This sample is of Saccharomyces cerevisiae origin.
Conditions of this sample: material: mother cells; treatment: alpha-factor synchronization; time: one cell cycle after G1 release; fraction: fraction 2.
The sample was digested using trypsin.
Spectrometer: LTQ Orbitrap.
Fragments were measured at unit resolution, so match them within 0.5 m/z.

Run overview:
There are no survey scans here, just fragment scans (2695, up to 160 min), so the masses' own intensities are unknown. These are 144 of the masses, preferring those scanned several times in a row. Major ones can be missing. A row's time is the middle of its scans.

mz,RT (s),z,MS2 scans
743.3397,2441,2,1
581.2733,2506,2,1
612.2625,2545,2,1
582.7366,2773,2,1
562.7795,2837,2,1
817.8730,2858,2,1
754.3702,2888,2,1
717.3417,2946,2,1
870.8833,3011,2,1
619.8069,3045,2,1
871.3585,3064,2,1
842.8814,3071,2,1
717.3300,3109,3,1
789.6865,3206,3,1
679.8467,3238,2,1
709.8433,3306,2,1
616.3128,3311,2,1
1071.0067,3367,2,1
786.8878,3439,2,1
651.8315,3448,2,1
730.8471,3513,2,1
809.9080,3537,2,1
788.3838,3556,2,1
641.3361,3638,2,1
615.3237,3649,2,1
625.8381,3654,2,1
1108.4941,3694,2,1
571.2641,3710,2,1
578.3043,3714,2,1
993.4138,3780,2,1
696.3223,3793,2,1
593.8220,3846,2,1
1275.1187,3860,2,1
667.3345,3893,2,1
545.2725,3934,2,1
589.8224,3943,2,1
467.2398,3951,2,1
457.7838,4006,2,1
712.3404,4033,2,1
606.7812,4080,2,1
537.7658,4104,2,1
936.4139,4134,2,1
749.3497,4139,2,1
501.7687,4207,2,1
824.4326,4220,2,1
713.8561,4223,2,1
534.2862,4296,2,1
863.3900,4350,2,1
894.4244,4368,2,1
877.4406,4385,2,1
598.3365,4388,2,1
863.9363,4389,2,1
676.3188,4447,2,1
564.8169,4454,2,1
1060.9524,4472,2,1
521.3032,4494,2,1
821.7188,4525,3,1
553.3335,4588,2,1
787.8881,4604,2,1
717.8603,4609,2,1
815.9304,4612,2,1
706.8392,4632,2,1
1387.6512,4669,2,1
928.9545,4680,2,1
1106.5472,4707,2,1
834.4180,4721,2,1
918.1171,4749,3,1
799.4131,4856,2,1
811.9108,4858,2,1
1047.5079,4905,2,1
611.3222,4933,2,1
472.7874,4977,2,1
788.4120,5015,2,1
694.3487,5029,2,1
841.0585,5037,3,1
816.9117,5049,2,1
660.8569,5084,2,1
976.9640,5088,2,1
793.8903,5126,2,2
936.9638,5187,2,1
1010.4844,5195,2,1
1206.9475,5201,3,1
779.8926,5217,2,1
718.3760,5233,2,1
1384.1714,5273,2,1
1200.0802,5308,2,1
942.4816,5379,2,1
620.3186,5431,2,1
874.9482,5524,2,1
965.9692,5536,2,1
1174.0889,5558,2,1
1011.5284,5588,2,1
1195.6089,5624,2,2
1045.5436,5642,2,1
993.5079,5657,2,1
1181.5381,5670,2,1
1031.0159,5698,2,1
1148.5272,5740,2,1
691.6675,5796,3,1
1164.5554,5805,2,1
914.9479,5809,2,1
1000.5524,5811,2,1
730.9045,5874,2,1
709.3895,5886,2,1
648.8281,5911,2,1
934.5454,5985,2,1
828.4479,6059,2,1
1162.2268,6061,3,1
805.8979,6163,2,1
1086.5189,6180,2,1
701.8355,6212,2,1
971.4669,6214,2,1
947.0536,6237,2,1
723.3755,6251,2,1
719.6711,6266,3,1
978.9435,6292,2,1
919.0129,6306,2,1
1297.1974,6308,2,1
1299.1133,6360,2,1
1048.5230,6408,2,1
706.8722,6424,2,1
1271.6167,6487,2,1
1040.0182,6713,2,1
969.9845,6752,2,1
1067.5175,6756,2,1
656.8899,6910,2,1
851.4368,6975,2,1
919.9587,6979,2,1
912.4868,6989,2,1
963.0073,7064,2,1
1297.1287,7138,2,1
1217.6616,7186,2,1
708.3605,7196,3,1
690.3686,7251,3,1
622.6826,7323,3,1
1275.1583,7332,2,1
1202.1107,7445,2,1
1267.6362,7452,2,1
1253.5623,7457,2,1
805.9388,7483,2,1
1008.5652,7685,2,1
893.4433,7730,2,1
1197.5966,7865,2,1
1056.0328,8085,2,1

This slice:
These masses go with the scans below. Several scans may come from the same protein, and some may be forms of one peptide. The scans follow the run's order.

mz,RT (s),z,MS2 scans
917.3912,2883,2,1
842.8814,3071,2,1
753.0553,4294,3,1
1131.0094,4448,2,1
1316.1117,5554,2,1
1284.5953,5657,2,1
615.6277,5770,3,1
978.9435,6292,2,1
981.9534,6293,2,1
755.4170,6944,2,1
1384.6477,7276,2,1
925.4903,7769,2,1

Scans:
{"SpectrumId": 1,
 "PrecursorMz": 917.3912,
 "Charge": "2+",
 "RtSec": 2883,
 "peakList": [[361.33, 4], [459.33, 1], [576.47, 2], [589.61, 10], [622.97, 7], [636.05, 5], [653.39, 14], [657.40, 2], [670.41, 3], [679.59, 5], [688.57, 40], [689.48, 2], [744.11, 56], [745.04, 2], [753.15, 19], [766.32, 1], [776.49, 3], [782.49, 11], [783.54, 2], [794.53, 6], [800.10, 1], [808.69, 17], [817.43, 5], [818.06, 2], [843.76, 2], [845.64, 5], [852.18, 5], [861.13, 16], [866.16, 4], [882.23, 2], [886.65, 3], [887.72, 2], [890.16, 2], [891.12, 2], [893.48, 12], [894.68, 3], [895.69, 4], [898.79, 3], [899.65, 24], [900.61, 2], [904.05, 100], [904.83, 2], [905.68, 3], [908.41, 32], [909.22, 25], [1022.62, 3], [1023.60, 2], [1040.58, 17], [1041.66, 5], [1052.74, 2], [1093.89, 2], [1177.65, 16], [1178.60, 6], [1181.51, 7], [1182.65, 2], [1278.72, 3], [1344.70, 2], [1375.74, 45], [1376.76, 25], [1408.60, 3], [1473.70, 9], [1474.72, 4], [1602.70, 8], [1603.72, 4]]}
Matched peaks: y3 = 361.33 | b4 = 459.33 | y9++ = 589.61 | y5 = 653.39 | b6 = 657.40 | y11++ = 688.57 | y12-H2O++ = 744.11 | y12++ = 753.15 | b7-H2O = 776.49 | y6 = 782.49 | y6 13C = 783.54 | b7 = 794.53 | y13-H2O++ = 808.69 | y13++ = 817.43 | y14++ = 861.13 | y7-H2O = 893.48 | y7-H2O 13C = 894.68 | b8-H2O = 905.68 | p-H2O++ = 908.41 | y8-H2O = 1022.62 | y8 = 1040.58 | y8 13C = 1041.66 | b9 = 1052.74 | y9 = 1177.65 | y9 13C = 1178.60 | b10 = 1181.51 | b10 13C = 1182.65 | y10 = 1278.72 | b11 = 1344.70 | y11 = 1375.74 | y11 13C = 1376.76 | b12 = 1473.70 | b12 13C = 1474.72 | b13 = 1602.70 | b13 13C = 1603.72
First choice: ISEEPTHEEEYEEGR
P(correct): 99%
Lower-ranked matches: none close
Protein: Killer toxin-resistance protein 5 (KRE5, P22023)

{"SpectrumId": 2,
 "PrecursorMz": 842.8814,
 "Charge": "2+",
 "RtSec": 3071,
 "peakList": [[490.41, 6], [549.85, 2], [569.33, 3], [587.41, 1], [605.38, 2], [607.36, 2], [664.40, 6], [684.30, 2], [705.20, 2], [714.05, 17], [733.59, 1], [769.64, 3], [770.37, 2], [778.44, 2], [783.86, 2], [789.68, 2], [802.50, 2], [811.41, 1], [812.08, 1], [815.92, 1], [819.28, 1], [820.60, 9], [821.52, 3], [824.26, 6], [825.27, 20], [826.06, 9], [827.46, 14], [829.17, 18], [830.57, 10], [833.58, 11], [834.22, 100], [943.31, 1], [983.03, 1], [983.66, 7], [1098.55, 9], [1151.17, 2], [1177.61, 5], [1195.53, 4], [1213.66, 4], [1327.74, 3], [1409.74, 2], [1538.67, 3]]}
Matched peaks: y4 = 490.41 | b5-H2O = 569.33 | y5 = 605.38 | y11++ = 664.40 | b6-H2O = 684.30 | y12++ = 714.05 | y6 = 733.59 | y13-H2O++ = 769.64 | y13++ = 778.44 | y7-H2O = 802.50 | y7 = 820.60 | y7 13C = 821.52 | p-H2O++ = 834.22 | y8 = 983.66 | y9 = 1098.55 | b10-H2O = 1177.61 | b10 = 1195.53 | y10 = 1213.66 | y11 = 1327.74 | b13 = 1538.67
First choice: EEVNDDYSKDTIEK
P(correct): 99%
Lower-ranked matches: none close
Protein: Citrate synthase, peroxisomal (CIT2, P08679)

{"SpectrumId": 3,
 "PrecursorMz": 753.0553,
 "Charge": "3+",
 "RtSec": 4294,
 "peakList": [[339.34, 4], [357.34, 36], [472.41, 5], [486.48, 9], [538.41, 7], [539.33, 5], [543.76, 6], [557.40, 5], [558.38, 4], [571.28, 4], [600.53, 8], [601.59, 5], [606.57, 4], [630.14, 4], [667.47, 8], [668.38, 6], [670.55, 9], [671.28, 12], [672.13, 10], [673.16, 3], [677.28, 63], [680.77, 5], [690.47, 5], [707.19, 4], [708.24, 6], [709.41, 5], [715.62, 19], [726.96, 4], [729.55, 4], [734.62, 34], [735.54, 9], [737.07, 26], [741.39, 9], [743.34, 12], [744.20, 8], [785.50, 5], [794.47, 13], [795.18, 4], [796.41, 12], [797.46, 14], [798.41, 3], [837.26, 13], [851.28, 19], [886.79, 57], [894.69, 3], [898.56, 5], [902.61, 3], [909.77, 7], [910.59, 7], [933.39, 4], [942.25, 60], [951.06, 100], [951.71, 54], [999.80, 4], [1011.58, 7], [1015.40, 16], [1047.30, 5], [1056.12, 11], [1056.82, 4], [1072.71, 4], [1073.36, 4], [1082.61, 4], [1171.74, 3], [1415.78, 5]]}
Matched peaks: y3 or b3 = 357.34 | y4 = 472.41 | b4 = 486.48 | b5 = 557.40 | y5 = 600.53 | y11++ = 630.14 | b6 = 670.55 | y18-H2O+++ or y12-H2O++ = 671.28 | y18+++ = 677.28 | y19+++ = 715.62 | y6 = 729.55 | y13++ = 737.07 | b7 = 785.50 | y14++ = 794.47 | y15++ = 851.28 | y16++ = 886.79 | b8 = 898.56 | b17-H2O++ or y17-H2O++ = 942.25 | y17++ or b17++ = 951.06 | y18++ = 1015.40 | b19++ = 1056.12 | y19++ = 1072.71 | b11 = 1171.74 | b13 = 1415.78
First choice: IDKEALDLTGDEDLEKDPIK
P(correct): 99%
Lower-ranked matches: none close
Protein: 20S rRNA accumulation protein 4 (TSR4, P25040)

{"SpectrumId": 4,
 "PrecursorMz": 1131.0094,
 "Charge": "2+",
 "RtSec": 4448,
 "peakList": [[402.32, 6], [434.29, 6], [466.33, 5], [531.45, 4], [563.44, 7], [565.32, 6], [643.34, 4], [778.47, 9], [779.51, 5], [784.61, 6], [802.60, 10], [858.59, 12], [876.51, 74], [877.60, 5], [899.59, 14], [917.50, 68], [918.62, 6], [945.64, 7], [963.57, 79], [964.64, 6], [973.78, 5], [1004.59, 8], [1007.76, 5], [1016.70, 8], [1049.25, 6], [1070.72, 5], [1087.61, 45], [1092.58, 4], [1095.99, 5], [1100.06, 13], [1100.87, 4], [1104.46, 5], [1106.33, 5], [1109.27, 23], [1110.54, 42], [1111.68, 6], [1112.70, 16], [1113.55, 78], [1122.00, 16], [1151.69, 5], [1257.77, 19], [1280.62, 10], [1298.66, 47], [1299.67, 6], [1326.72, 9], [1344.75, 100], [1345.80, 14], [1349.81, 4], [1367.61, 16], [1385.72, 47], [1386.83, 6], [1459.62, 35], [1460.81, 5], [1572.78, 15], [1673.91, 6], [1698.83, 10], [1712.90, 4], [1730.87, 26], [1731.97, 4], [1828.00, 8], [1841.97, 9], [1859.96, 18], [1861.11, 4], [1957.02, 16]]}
Matched peaks: b4 = 402.32 | y4 = 434.29 | b5 = 531.45 | y5 = 563.44 | b8-H2O = 784.61 | b8 = 802.60 | y8 = 876.51 | y8 13C = 877.60 | b9-H2O = 899.59 | b9 = 917.50 | b9 13C = 918.62 | y9-H2O = 945.64 | y9 = 963.57 | y9 13C = 964.64 | b10 = 1004.59 | y19++ = 1016.70 | y10-H2O = 1092.58 | y10 = 1110.54 | y10 13C = 1111.68 | p-H2O++ = 1122.00 | b11 = 1151.69 | y11 = 1257.77 | b12-H2O = 1280.62 | b12 = 1298.66 | b12 13C = 1299.67 | y12-H2O = 1326.72 | y12 = 1344.75 | y12 13C = 1345.80 | b13-H2O = 1367.61 | b13 = 1385.72 | b13 13C = 1386.83 | y13 = 1459.62 | y13 13C = 1460.81 | y14 = 1572.78 | y15 = 1673.91 | b16 = 1698.83 | y16-H2O = 1712.90 | y16 = 1730.87 | y16 13C = 1731.97 | b17 = 1828.00 | y17-H2O = 1841.97 | y17 = 1859.96 | y17 13C = 1861.11 | b18 = 1957.02
First choice: TKGDEGTLDSFFSPSEEEASK
P(correct): 99%
Lower-ranked matches: none close
Protein: Multisite-specific tRNA:(cytosine-C(5))-methyltransferase (NCL1, P38205)

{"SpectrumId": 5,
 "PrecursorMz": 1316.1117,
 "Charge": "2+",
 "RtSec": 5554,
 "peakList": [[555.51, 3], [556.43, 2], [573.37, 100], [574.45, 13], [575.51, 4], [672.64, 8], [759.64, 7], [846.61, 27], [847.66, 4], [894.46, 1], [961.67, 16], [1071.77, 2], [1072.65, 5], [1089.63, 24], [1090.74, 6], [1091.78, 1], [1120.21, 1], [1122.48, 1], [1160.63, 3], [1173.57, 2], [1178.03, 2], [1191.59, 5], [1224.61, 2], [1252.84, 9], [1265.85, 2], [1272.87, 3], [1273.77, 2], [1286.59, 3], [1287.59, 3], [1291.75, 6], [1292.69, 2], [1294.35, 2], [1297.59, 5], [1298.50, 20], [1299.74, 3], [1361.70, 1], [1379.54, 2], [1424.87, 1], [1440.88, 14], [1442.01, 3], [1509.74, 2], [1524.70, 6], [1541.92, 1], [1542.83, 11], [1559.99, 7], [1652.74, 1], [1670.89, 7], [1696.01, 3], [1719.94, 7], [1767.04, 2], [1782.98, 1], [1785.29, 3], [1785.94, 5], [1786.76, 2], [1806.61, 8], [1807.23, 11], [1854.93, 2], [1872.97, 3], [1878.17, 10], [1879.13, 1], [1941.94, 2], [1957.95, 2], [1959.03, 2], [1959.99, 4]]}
Matched peaks: y8 = 846.61 | y9 = 961.67 | y10-H2O = 1071.77 | y10-NH3 = 1072.65 | y10 = 1089.63 | y10 13C = 1090.74 | y11 = 1160.63 | y13 = 1509.74 | b13-H2O = 1524.70 | b13 = 1542.83 | b14 = 1670.89 | y15 = 1696.01 | b15 = 1785.94 | b15 13C = 1786.76
First choice: AIDC[Carbamidomethyl]YELAGEWYAQDQSVALSNK
P(correct): 90%
Lower-ranked matches: none close
Protein: Alpha-soluble NSF attachment protein (SEC17, P32602)

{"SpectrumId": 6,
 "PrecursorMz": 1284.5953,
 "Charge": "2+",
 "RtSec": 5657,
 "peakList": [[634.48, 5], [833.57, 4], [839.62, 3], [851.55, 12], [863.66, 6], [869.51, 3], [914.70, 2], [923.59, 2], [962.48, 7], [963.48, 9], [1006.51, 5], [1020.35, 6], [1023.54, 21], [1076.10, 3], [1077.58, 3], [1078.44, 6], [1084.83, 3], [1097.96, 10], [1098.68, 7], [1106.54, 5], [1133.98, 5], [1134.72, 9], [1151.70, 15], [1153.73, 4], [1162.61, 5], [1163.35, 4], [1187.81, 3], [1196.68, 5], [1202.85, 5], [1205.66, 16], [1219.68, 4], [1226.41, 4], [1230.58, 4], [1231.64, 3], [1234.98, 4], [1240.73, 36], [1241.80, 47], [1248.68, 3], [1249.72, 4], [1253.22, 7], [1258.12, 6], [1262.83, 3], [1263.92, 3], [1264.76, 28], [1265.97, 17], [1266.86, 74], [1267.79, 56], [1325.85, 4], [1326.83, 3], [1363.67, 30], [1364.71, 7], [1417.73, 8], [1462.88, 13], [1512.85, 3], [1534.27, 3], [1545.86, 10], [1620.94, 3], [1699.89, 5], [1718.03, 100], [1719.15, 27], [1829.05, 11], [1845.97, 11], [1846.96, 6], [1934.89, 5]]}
Matched peaks: y6 = 634.48 | b6-H2O = 833.57 | b6 = 851.55 | y9 = 863.66 | y18++ = 923.59 | y10-NH3 = 1006.51 | y10 = 1023.54 | y20++ = 1097.96 | b9 = 1106.54 | y11-NH3 = 1134.72 | y11 = 1151.70 | y21++ = 1162.61 | b10-H2O = 1187.81 | b10 = 1205.66 | y12 = 1264.76 | y13 = 1363.67 | y13 13C = 1364.71 | b12 = 1417.73 | y14 = 1462.88 | b13 = 1545.86 | y16 = 1620.94 | y17-H2O = 1699.89 | y17 = 1718.03 | y17 13C = 1719.15 | y18-NH3 = 1829.05 | y18 = 1845.97 | y18 13C = 1846.96 | b17 = 1934.89
First choice: IMEWYQPSAVVLQC[Carbamidomethyl]GGDSLSGDR
P(correct): 99%
Lower-ranked matches: none close
Protein: Histone deacetylase RPD3 (RPD3, P32561)

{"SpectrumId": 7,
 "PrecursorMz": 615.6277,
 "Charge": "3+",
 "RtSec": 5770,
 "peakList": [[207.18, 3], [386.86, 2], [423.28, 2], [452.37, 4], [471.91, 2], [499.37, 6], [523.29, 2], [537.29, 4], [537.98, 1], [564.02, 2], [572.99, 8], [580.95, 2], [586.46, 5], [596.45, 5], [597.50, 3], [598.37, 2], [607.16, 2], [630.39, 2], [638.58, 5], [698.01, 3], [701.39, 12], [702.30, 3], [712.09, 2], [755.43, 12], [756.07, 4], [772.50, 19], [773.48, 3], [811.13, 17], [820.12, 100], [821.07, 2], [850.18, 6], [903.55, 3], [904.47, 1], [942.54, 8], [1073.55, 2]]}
Matched peaks: y8++ = 537.29 | b6-NH3 = 755.43 | b6 = 772.50 | b6 13C = 773.48 | b13++ = 850.18 | y8 = 1073.55
First choice: LQC[Carbamidomethyl]VRDELM[Oxidation]DFFQK
P(correct): 90%
Lower-ranked matches: none close
Protein: ATP-dependent DNA helicase MPH1 (MPH1, P40562)

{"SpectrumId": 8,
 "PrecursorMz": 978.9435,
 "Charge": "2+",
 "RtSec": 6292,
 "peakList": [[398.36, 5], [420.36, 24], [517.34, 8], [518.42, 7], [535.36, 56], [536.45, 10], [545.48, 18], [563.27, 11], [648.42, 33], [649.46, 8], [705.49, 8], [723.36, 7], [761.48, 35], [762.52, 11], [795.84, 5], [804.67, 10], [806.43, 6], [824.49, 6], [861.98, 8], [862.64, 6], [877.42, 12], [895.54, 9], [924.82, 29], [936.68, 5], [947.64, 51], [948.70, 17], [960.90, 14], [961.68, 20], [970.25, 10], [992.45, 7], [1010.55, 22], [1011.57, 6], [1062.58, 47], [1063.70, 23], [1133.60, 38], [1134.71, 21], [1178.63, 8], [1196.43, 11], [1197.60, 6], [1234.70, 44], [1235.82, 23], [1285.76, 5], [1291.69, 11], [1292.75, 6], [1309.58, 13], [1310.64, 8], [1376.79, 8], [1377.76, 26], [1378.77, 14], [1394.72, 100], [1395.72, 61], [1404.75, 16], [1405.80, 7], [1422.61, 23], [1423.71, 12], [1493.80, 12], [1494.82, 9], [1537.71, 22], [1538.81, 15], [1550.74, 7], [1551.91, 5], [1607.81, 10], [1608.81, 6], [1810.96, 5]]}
Matched peaks: y3 = 420.36 | y4-H2O = 517.34 | y4 = 535.36 | y4 13C = 536.45 | b6 = 563.27 | y5 = 648.42 | y5 13C = 649.46 | b7-H2O = 705.49 | b7 = 723.36 | y6 = 761.48 | y6 13C = 762.52 | y14++ = 804.67 | b8-H2O = 806.43 | b8 = 824.49 | y15++ = 861.98 | b9-H2O = 877.42 | b9 = 895.54 | y7 = 947.64 | y7 13C = 948.70 | p-H2O++ = 970.25 | b10-H2O = 992.45 | b10 = 1010.55 | b10 13C = 1011.57 | y8 = 1062.58 | y8 13C = 1063.70 | y9 = 1133.60 | y9 13C = 1134.71 | b11-H2O = 1178.63 | b11 = 1196.43 | b11 13C = 1197.60 | y10 = 1234.70 | y10 13C = 1235.82 | b12-H2O = 1291.69 | b12-H2O 13C = 1292.75 | b12 = 1309.58 | b12 13C = 1310.64 | y11-H2O = 1376.79 | y11-NH3 = 1377.76 | y11-NH3 13C = 1378.77 | y11 = 1394.72 | y11 13C = 1395.72 | b13-H2O = 1404.75 | b13-H2O 13C = 1405.80 | b13 = 1422.61 | b13 13C = 1423.71 | y12 = 1493.80 | y12 13C = 1494.82 | b14 = 1537.71 | b14 13C = 1538.81 | y13 = 1550.74 | y13 13C = 1551.91 | y14 = 1607.81 | y14 13C = 1608.81 | b16 = 1810.96
First choice: FSDGGVC[Carbamidomethyl]TADWLIDSWK
P(correct): 99%
Lower-ranked matches: none close
Protein: Medium-chain fatty acid ethyl ester synthase/esterase 2 (EHT1, P38295)

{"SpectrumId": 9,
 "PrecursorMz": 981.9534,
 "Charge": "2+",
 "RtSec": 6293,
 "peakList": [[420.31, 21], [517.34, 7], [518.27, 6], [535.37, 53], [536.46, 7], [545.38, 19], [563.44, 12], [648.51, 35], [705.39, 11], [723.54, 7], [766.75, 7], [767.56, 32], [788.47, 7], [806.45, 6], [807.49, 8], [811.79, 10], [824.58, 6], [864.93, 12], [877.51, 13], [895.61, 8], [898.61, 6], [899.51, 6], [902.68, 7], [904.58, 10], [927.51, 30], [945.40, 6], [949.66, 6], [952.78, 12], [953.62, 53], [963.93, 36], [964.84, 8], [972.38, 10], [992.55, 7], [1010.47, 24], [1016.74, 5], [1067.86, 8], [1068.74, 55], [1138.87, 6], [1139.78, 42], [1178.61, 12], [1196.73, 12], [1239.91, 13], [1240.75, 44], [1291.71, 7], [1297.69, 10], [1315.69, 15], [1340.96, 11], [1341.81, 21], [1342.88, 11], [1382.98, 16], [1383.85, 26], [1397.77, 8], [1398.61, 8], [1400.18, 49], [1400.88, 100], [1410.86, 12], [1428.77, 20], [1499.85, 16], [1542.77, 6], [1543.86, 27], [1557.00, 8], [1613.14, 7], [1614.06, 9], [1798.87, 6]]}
Against scan 8, this peptide measures about 6.02 Da heavier. The peaks in common include scan 8's b6, b7, b8, b9 and b10. Shifted by that mass: that scan's y6 to 767.56, y7 to 953.62, y8 to 1068.74, y9 to 1139.78, y10 to 1240.75.
Matched peaks: b6-H2O = 545.38 | b6 = 563.44 | b7-H2O = 705.39 | b7 = 723.54 | y6 = 767.56 | b8-H2O = 806.45 | y14++ = 807.49 | b8 = 824.58 | y15++ = 864.93 | b9-H2O = 877.51 | b9 = 895.61 | y16-H2O++ = 899.51 | y7 = 953.62 | b10-H2O = 992.55 | b10 = 1010.47 | y8 = 1068.74 | y9 = 1139.78 | b11-H2O = 1178.61 | y10 = 1240.75 | b12-H2O = 1291.71 | y11 = 1400.88 | y12 = 1499.85 | y13 = 1557.00 | y14 = 1614.06 | y16-NH3 = 1798.87
First choice: FSDGGVC[Carbamidomethyl]TADWLIDSWK[Label:13C(6)]
P(correct): 99%
Lower-ranked matches: none close
Protein: Medium-chain fatty acid ethyl ester synthase/esterase 2 (EHT1, P38295)

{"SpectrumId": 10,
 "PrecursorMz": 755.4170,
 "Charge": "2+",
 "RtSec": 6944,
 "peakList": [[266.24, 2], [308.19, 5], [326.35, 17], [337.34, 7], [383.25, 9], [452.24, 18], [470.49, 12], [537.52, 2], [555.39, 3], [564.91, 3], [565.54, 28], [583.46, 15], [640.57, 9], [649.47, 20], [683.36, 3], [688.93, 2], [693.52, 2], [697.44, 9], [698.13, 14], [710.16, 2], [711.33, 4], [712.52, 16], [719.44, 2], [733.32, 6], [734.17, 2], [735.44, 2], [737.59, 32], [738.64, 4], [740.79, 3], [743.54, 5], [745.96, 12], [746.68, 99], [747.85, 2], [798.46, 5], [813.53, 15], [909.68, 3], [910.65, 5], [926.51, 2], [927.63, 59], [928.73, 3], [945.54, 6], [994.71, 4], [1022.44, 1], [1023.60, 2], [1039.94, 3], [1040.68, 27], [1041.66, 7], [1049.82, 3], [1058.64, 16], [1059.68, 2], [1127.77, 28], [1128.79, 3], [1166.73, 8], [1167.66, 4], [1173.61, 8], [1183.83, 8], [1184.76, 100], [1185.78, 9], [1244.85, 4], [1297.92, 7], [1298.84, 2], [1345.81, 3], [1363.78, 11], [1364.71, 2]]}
Matched peaks: y2 = 266.24 | b3-H2O = 308.19 | b3 = 326.35 | y3 = 337.34 | b4 = 383.25 | b5-H2O or y4 = 452.24 | b5 = 470.49 | a6 = 555.39 | y5 = 565.54 | b6 = 583.46 | y12-H2O++ = 640.57 | y12++ = 649.47 | y13-H2O++ = 688.93 | b7 = 697.44 | y13++ = 698.13 | y6 = 712.52 | p-H2O++ = 746.68 | b8 = 798.46 | y7 = 813.53 | y8-H2O = 909.68 | y8-NH3 = 910.65 | y8 = 927.63 | y8 13C = 928.73 | b9 = 945.54 | y9-NH3 = 1023.60 | y9 = 1040.68 | b10 = 1058.64 | b10 13C = 1059.68 | y10 = 1127.77 | y10 13C = 1128.79 | y11-H2O = 1166.73 | b11 = 1173.61 | y11 = 1184.76 | y11 13C = 1185.78 | y12 = 1297.92 | y12 13C = 1298.84
First choice: DPIGSINTFIDALK[Label:13C(6)]
P(correct): 99%
Lower-ranked matches: none close
Protein: Killer toxin-resistance protein 5 (KRE5, P22023)

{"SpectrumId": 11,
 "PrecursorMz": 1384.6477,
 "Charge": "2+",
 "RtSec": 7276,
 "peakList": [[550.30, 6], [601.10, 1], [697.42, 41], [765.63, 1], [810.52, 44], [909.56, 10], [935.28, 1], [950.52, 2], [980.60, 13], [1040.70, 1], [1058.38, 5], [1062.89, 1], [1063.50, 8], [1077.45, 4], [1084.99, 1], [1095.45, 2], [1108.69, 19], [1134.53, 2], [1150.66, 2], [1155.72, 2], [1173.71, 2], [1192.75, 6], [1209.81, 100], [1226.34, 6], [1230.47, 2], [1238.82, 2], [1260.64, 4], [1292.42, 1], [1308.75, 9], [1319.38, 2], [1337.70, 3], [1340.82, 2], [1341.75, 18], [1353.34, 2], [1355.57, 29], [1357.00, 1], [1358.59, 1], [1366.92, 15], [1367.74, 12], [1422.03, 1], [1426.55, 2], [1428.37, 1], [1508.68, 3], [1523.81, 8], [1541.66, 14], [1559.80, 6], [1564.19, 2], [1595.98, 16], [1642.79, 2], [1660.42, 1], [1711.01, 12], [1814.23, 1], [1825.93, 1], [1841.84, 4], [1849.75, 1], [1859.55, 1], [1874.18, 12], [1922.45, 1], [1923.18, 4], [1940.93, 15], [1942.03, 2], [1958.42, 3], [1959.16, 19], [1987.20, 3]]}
Matched peaks: y4 = 550.30 | y5 = 697.42 | y6 = 810.52 | y7 = 909.56 | y8 = 980.60 | y9 = 1108.69 | b9 = 1173.71 | y10-NH3 = 1192.75 | y10 = 1209.81 | b10 = 1260.64 | y11 = 1308.75 | b11-H2O = 1355.57 | b13-H2O = 1541.66 | b13 = 1559.80 | y14 = 1595.98 | b14-H2O = 1642.79 | y15 = 1711.01 | b16-H2O = 1841.84 | y16 = 1874.18 | b17-H2O = 1940.93 | b17 = 1959.16 | y17 = 1987.20
First choice: YEC[Carbamidomethyl]LTDLYDSISVTQAVIFC[Carbamidomethyl]NTR
P(correct): 99%
Lower-ranked matches: none close
Protein: ATP-dependent RNA helicase eIF4A (TIF1, P10081)

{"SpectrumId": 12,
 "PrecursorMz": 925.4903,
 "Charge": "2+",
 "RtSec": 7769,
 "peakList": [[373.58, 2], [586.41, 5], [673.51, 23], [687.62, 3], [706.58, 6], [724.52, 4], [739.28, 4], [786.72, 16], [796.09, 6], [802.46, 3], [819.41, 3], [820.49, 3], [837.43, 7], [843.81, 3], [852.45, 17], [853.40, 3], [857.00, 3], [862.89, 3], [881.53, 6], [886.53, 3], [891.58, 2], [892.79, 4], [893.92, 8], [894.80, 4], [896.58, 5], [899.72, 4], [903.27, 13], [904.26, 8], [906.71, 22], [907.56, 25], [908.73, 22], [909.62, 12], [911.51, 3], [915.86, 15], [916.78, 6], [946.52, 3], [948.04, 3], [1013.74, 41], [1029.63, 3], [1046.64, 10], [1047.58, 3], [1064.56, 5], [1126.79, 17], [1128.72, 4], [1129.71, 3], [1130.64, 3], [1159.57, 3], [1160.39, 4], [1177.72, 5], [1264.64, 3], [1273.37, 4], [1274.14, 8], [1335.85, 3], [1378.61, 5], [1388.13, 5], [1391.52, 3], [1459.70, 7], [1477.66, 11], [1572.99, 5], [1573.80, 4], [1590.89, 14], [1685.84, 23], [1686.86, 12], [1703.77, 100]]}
Matched peaks: y5 = 586.41 | y6 = 673.51 | y7 = 786.72 | b7-H2O = 819.41 | b7-NH3 = 820.49 | b7 = 837.43 | y8 = 899.72 | y9 = 1013.74 | b9-H2O = 1046.64 | b9 = 1064.56 | y10 = 1126.79 | b10-H2O = 1159.57 | b10 = 1177.72 | b11 = 1264.64 | b12 = 1378.61 | b13-H2O = 1459.70 | b13 = 1477.66 | b14-H2O = 1572.99 | b14 = 1590.89 | b15-H2O = 1685.84 | b15-H2O 13C = 1686.86 | b15 = 1703.77
First choice: EDSMNFINLLSNVLIK
P(correct): 99%
Lower-ranked matches: none close
Protein: Nucleoporin NUP170 (NUP170, P38181)

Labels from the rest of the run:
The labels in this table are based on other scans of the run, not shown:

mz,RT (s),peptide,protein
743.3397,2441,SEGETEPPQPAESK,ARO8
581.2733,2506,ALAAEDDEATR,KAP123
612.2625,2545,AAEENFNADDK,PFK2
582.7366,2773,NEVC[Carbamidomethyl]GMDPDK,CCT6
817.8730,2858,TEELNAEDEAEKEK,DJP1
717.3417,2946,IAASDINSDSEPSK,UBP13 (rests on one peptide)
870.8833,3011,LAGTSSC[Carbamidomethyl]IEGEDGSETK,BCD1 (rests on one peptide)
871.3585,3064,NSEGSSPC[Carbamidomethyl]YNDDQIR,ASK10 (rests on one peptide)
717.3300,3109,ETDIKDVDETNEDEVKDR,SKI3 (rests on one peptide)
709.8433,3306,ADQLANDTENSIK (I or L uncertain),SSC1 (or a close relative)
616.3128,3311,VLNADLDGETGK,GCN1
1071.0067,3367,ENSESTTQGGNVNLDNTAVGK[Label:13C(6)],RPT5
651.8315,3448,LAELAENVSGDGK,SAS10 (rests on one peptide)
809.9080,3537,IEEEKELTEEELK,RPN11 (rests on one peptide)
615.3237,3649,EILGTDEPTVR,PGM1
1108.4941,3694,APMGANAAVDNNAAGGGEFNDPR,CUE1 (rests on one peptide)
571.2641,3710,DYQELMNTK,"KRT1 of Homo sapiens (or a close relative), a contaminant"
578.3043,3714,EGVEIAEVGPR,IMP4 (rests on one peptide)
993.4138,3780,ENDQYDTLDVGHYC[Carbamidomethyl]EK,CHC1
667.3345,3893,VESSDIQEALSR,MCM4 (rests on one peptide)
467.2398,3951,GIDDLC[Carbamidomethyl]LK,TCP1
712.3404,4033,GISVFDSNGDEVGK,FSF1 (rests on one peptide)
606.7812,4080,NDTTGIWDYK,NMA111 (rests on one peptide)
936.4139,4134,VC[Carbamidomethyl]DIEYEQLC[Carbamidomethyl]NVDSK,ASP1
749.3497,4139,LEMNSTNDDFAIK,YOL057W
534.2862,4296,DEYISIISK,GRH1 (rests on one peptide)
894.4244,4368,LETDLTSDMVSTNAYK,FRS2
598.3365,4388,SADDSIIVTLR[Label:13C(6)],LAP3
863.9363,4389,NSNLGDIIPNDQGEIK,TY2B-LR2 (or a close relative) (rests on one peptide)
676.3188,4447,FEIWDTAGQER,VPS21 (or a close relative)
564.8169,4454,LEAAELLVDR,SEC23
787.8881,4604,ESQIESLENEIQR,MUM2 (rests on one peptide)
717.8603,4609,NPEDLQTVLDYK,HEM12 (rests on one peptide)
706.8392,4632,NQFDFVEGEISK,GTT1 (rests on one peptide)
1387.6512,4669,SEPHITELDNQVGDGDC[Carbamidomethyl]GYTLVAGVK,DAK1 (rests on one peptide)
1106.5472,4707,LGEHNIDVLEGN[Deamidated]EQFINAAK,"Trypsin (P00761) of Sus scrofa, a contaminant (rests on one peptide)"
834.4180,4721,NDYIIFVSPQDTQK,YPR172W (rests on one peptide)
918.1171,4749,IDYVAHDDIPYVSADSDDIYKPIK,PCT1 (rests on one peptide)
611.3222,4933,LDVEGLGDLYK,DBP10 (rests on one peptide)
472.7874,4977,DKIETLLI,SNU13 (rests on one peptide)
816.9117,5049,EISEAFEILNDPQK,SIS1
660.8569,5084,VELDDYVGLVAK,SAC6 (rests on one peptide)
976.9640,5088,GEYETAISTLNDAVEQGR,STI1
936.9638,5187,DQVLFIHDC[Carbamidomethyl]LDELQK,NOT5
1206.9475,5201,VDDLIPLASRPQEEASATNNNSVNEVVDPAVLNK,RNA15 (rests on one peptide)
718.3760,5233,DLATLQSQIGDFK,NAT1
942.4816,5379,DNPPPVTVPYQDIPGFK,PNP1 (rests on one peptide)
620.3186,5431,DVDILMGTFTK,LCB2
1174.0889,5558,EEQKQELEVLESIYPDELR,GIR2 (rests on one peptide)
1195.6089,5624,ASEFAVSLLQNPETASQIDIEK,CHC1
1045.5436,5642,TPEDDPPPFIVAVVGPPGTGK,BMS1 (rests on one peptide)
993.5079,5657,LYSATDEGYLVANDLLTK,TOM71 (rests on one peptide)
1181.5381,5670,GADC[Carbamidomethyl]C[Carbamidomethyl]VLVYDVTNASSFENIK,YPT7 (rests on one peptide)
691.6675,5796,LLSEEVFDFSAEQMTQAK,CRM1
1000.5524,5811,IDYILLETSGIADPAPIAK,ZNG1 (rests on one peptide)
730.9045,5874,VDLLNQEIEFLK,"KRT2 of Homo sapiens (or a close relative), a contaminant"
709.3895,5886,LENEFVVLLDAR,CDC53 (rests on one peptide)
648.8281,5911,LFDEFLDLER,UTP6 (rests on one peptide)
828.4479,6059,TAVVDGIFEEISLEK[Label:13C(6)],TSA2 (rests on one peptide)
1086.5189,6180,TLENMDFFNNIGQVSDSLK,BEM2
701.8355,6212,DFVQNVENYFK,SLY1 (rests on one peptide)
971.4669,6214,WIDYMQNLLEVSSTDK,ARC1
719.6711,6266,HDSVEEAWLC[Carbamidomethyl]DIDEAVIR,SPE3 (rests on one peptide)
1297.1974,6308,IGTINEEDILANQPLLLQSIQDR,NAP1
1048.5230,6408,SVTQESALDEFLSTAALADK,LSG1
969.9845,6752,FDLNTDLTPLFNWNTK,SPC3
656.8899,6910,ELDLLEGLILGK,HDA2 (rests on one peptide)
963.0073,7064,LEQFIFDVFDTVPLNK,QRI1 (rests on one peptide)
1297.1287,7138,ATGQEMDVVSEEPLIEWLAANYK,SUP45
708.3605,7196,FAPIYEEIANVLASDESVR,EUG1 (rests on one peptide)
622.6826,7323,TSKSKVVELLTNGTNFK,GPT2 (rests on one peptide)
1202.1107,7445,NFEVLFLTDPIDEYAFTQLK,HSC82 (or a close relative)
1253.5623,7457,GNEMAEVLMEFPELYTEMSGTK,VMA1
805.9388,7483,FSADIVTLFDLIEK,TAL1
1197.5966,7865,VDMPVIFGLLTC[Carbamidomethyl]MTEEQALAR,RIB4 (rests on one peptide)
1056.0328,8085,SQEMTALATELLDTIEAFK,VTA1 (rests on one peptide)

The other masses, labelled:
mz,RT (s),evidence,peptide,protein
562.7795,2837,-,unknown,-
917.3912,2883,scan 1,ISEEPTHEEEYEEGR,KRE5
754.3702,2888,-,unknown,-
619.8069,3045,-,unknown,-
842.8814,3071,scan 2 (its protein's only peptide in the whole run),EEVNDDYSKDTIEK,CIT2 (rests on one peptide)
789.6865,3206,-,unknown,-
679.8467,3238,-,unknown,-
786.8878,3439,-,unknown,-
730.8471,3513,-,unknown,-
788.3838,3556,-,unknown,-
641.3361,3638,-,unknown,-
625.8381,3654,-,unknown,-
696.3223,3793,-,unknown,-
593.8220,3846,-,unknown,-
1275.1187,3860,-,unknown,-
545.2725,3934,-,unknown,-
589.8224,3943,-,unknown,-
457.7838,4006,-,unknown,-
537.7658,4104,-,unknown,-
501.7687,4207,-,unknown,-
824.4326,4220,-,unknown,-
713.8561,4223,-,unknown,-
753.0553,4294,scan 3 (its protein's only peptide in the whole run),IDKEALDLTGDEDLEKDPIK,TSR4 (rests on one peptide)
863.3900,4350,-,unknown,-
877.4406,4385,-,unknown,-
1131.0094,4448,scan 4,TKGDEGTLDSFFSPSEEEASK,NCL1
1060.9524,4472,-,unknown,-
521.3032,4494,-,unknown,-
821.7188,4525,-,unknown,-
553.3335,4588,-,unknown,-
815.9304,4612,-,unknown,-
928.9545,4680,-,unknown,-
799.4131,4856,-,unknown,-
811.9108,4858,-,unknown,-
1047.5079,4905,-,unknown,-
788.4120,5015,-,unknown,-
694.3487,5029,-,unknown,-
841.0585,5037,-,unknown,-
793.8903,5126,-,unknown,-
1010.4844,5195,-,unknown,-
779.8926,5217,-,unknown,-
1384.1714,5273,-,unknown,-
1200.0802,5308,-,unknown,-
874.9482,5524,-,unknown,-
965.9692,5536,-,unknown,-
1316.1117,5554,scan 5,AIDC[Carbamidomethyl]YELAGEWYAQDQSVALSNK,SEC17
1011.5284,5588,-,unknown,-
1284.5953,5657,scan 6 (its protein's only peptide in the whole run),IMEWYQPSAVVLQC[Carbamidomethyl]GGDSLSGDR,RPD3 (rests on one peptide)
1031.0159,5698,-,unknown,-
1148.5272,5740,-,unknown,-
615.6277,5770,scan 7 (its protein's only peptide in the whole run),LQC[Carbamidomethyl]VRDELM[Oxidation]DFFQK,MPH1 (rests on one peptide)
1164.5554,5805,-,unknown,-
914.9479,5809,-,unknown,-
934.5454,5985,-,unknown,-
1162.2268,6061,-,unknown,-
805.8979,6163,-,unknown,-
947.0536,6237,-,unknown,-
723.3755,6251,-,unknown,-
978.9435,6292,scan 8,FSDGGVC[Carbamidomethyl]TADWLIDSWK,EHT1
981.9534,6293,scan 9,FSDGGVC[Carbamidomethyl]TADWLIDSWK[Label:13C(6)],EHT1
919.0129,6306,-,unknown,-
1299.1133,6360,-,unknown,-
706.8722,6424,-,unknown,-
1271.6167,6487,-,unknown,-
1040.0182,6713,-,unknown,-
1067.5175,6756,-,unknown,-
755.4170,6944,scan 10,DPIGSINTFIDALK[Label:13C(6)],KRE5
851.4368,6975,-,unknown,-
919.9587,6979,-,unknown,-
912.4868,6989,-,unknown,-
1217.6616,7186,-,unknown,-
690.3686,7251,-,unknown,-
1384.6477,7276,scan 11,YEC[Carbamidomethyl]LTDLYDSISVTQAVIFC[Carbamidomethyl]NTR,TIF1
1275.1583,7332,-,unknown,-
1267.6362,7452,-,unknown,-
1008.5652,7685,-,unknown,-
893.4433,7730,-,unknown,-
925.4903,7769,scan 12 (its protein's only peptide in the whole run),EDSMNFINLLSNVLIK,NUP170 (rests on one peptide)

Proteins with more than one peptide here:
- Scans 1 and 10: 2 peptides of Killer toxin-resistance protein 5 (KRE5, P22023). These scans cover residues 722-735 and 1075-1089 of its 1365 residues.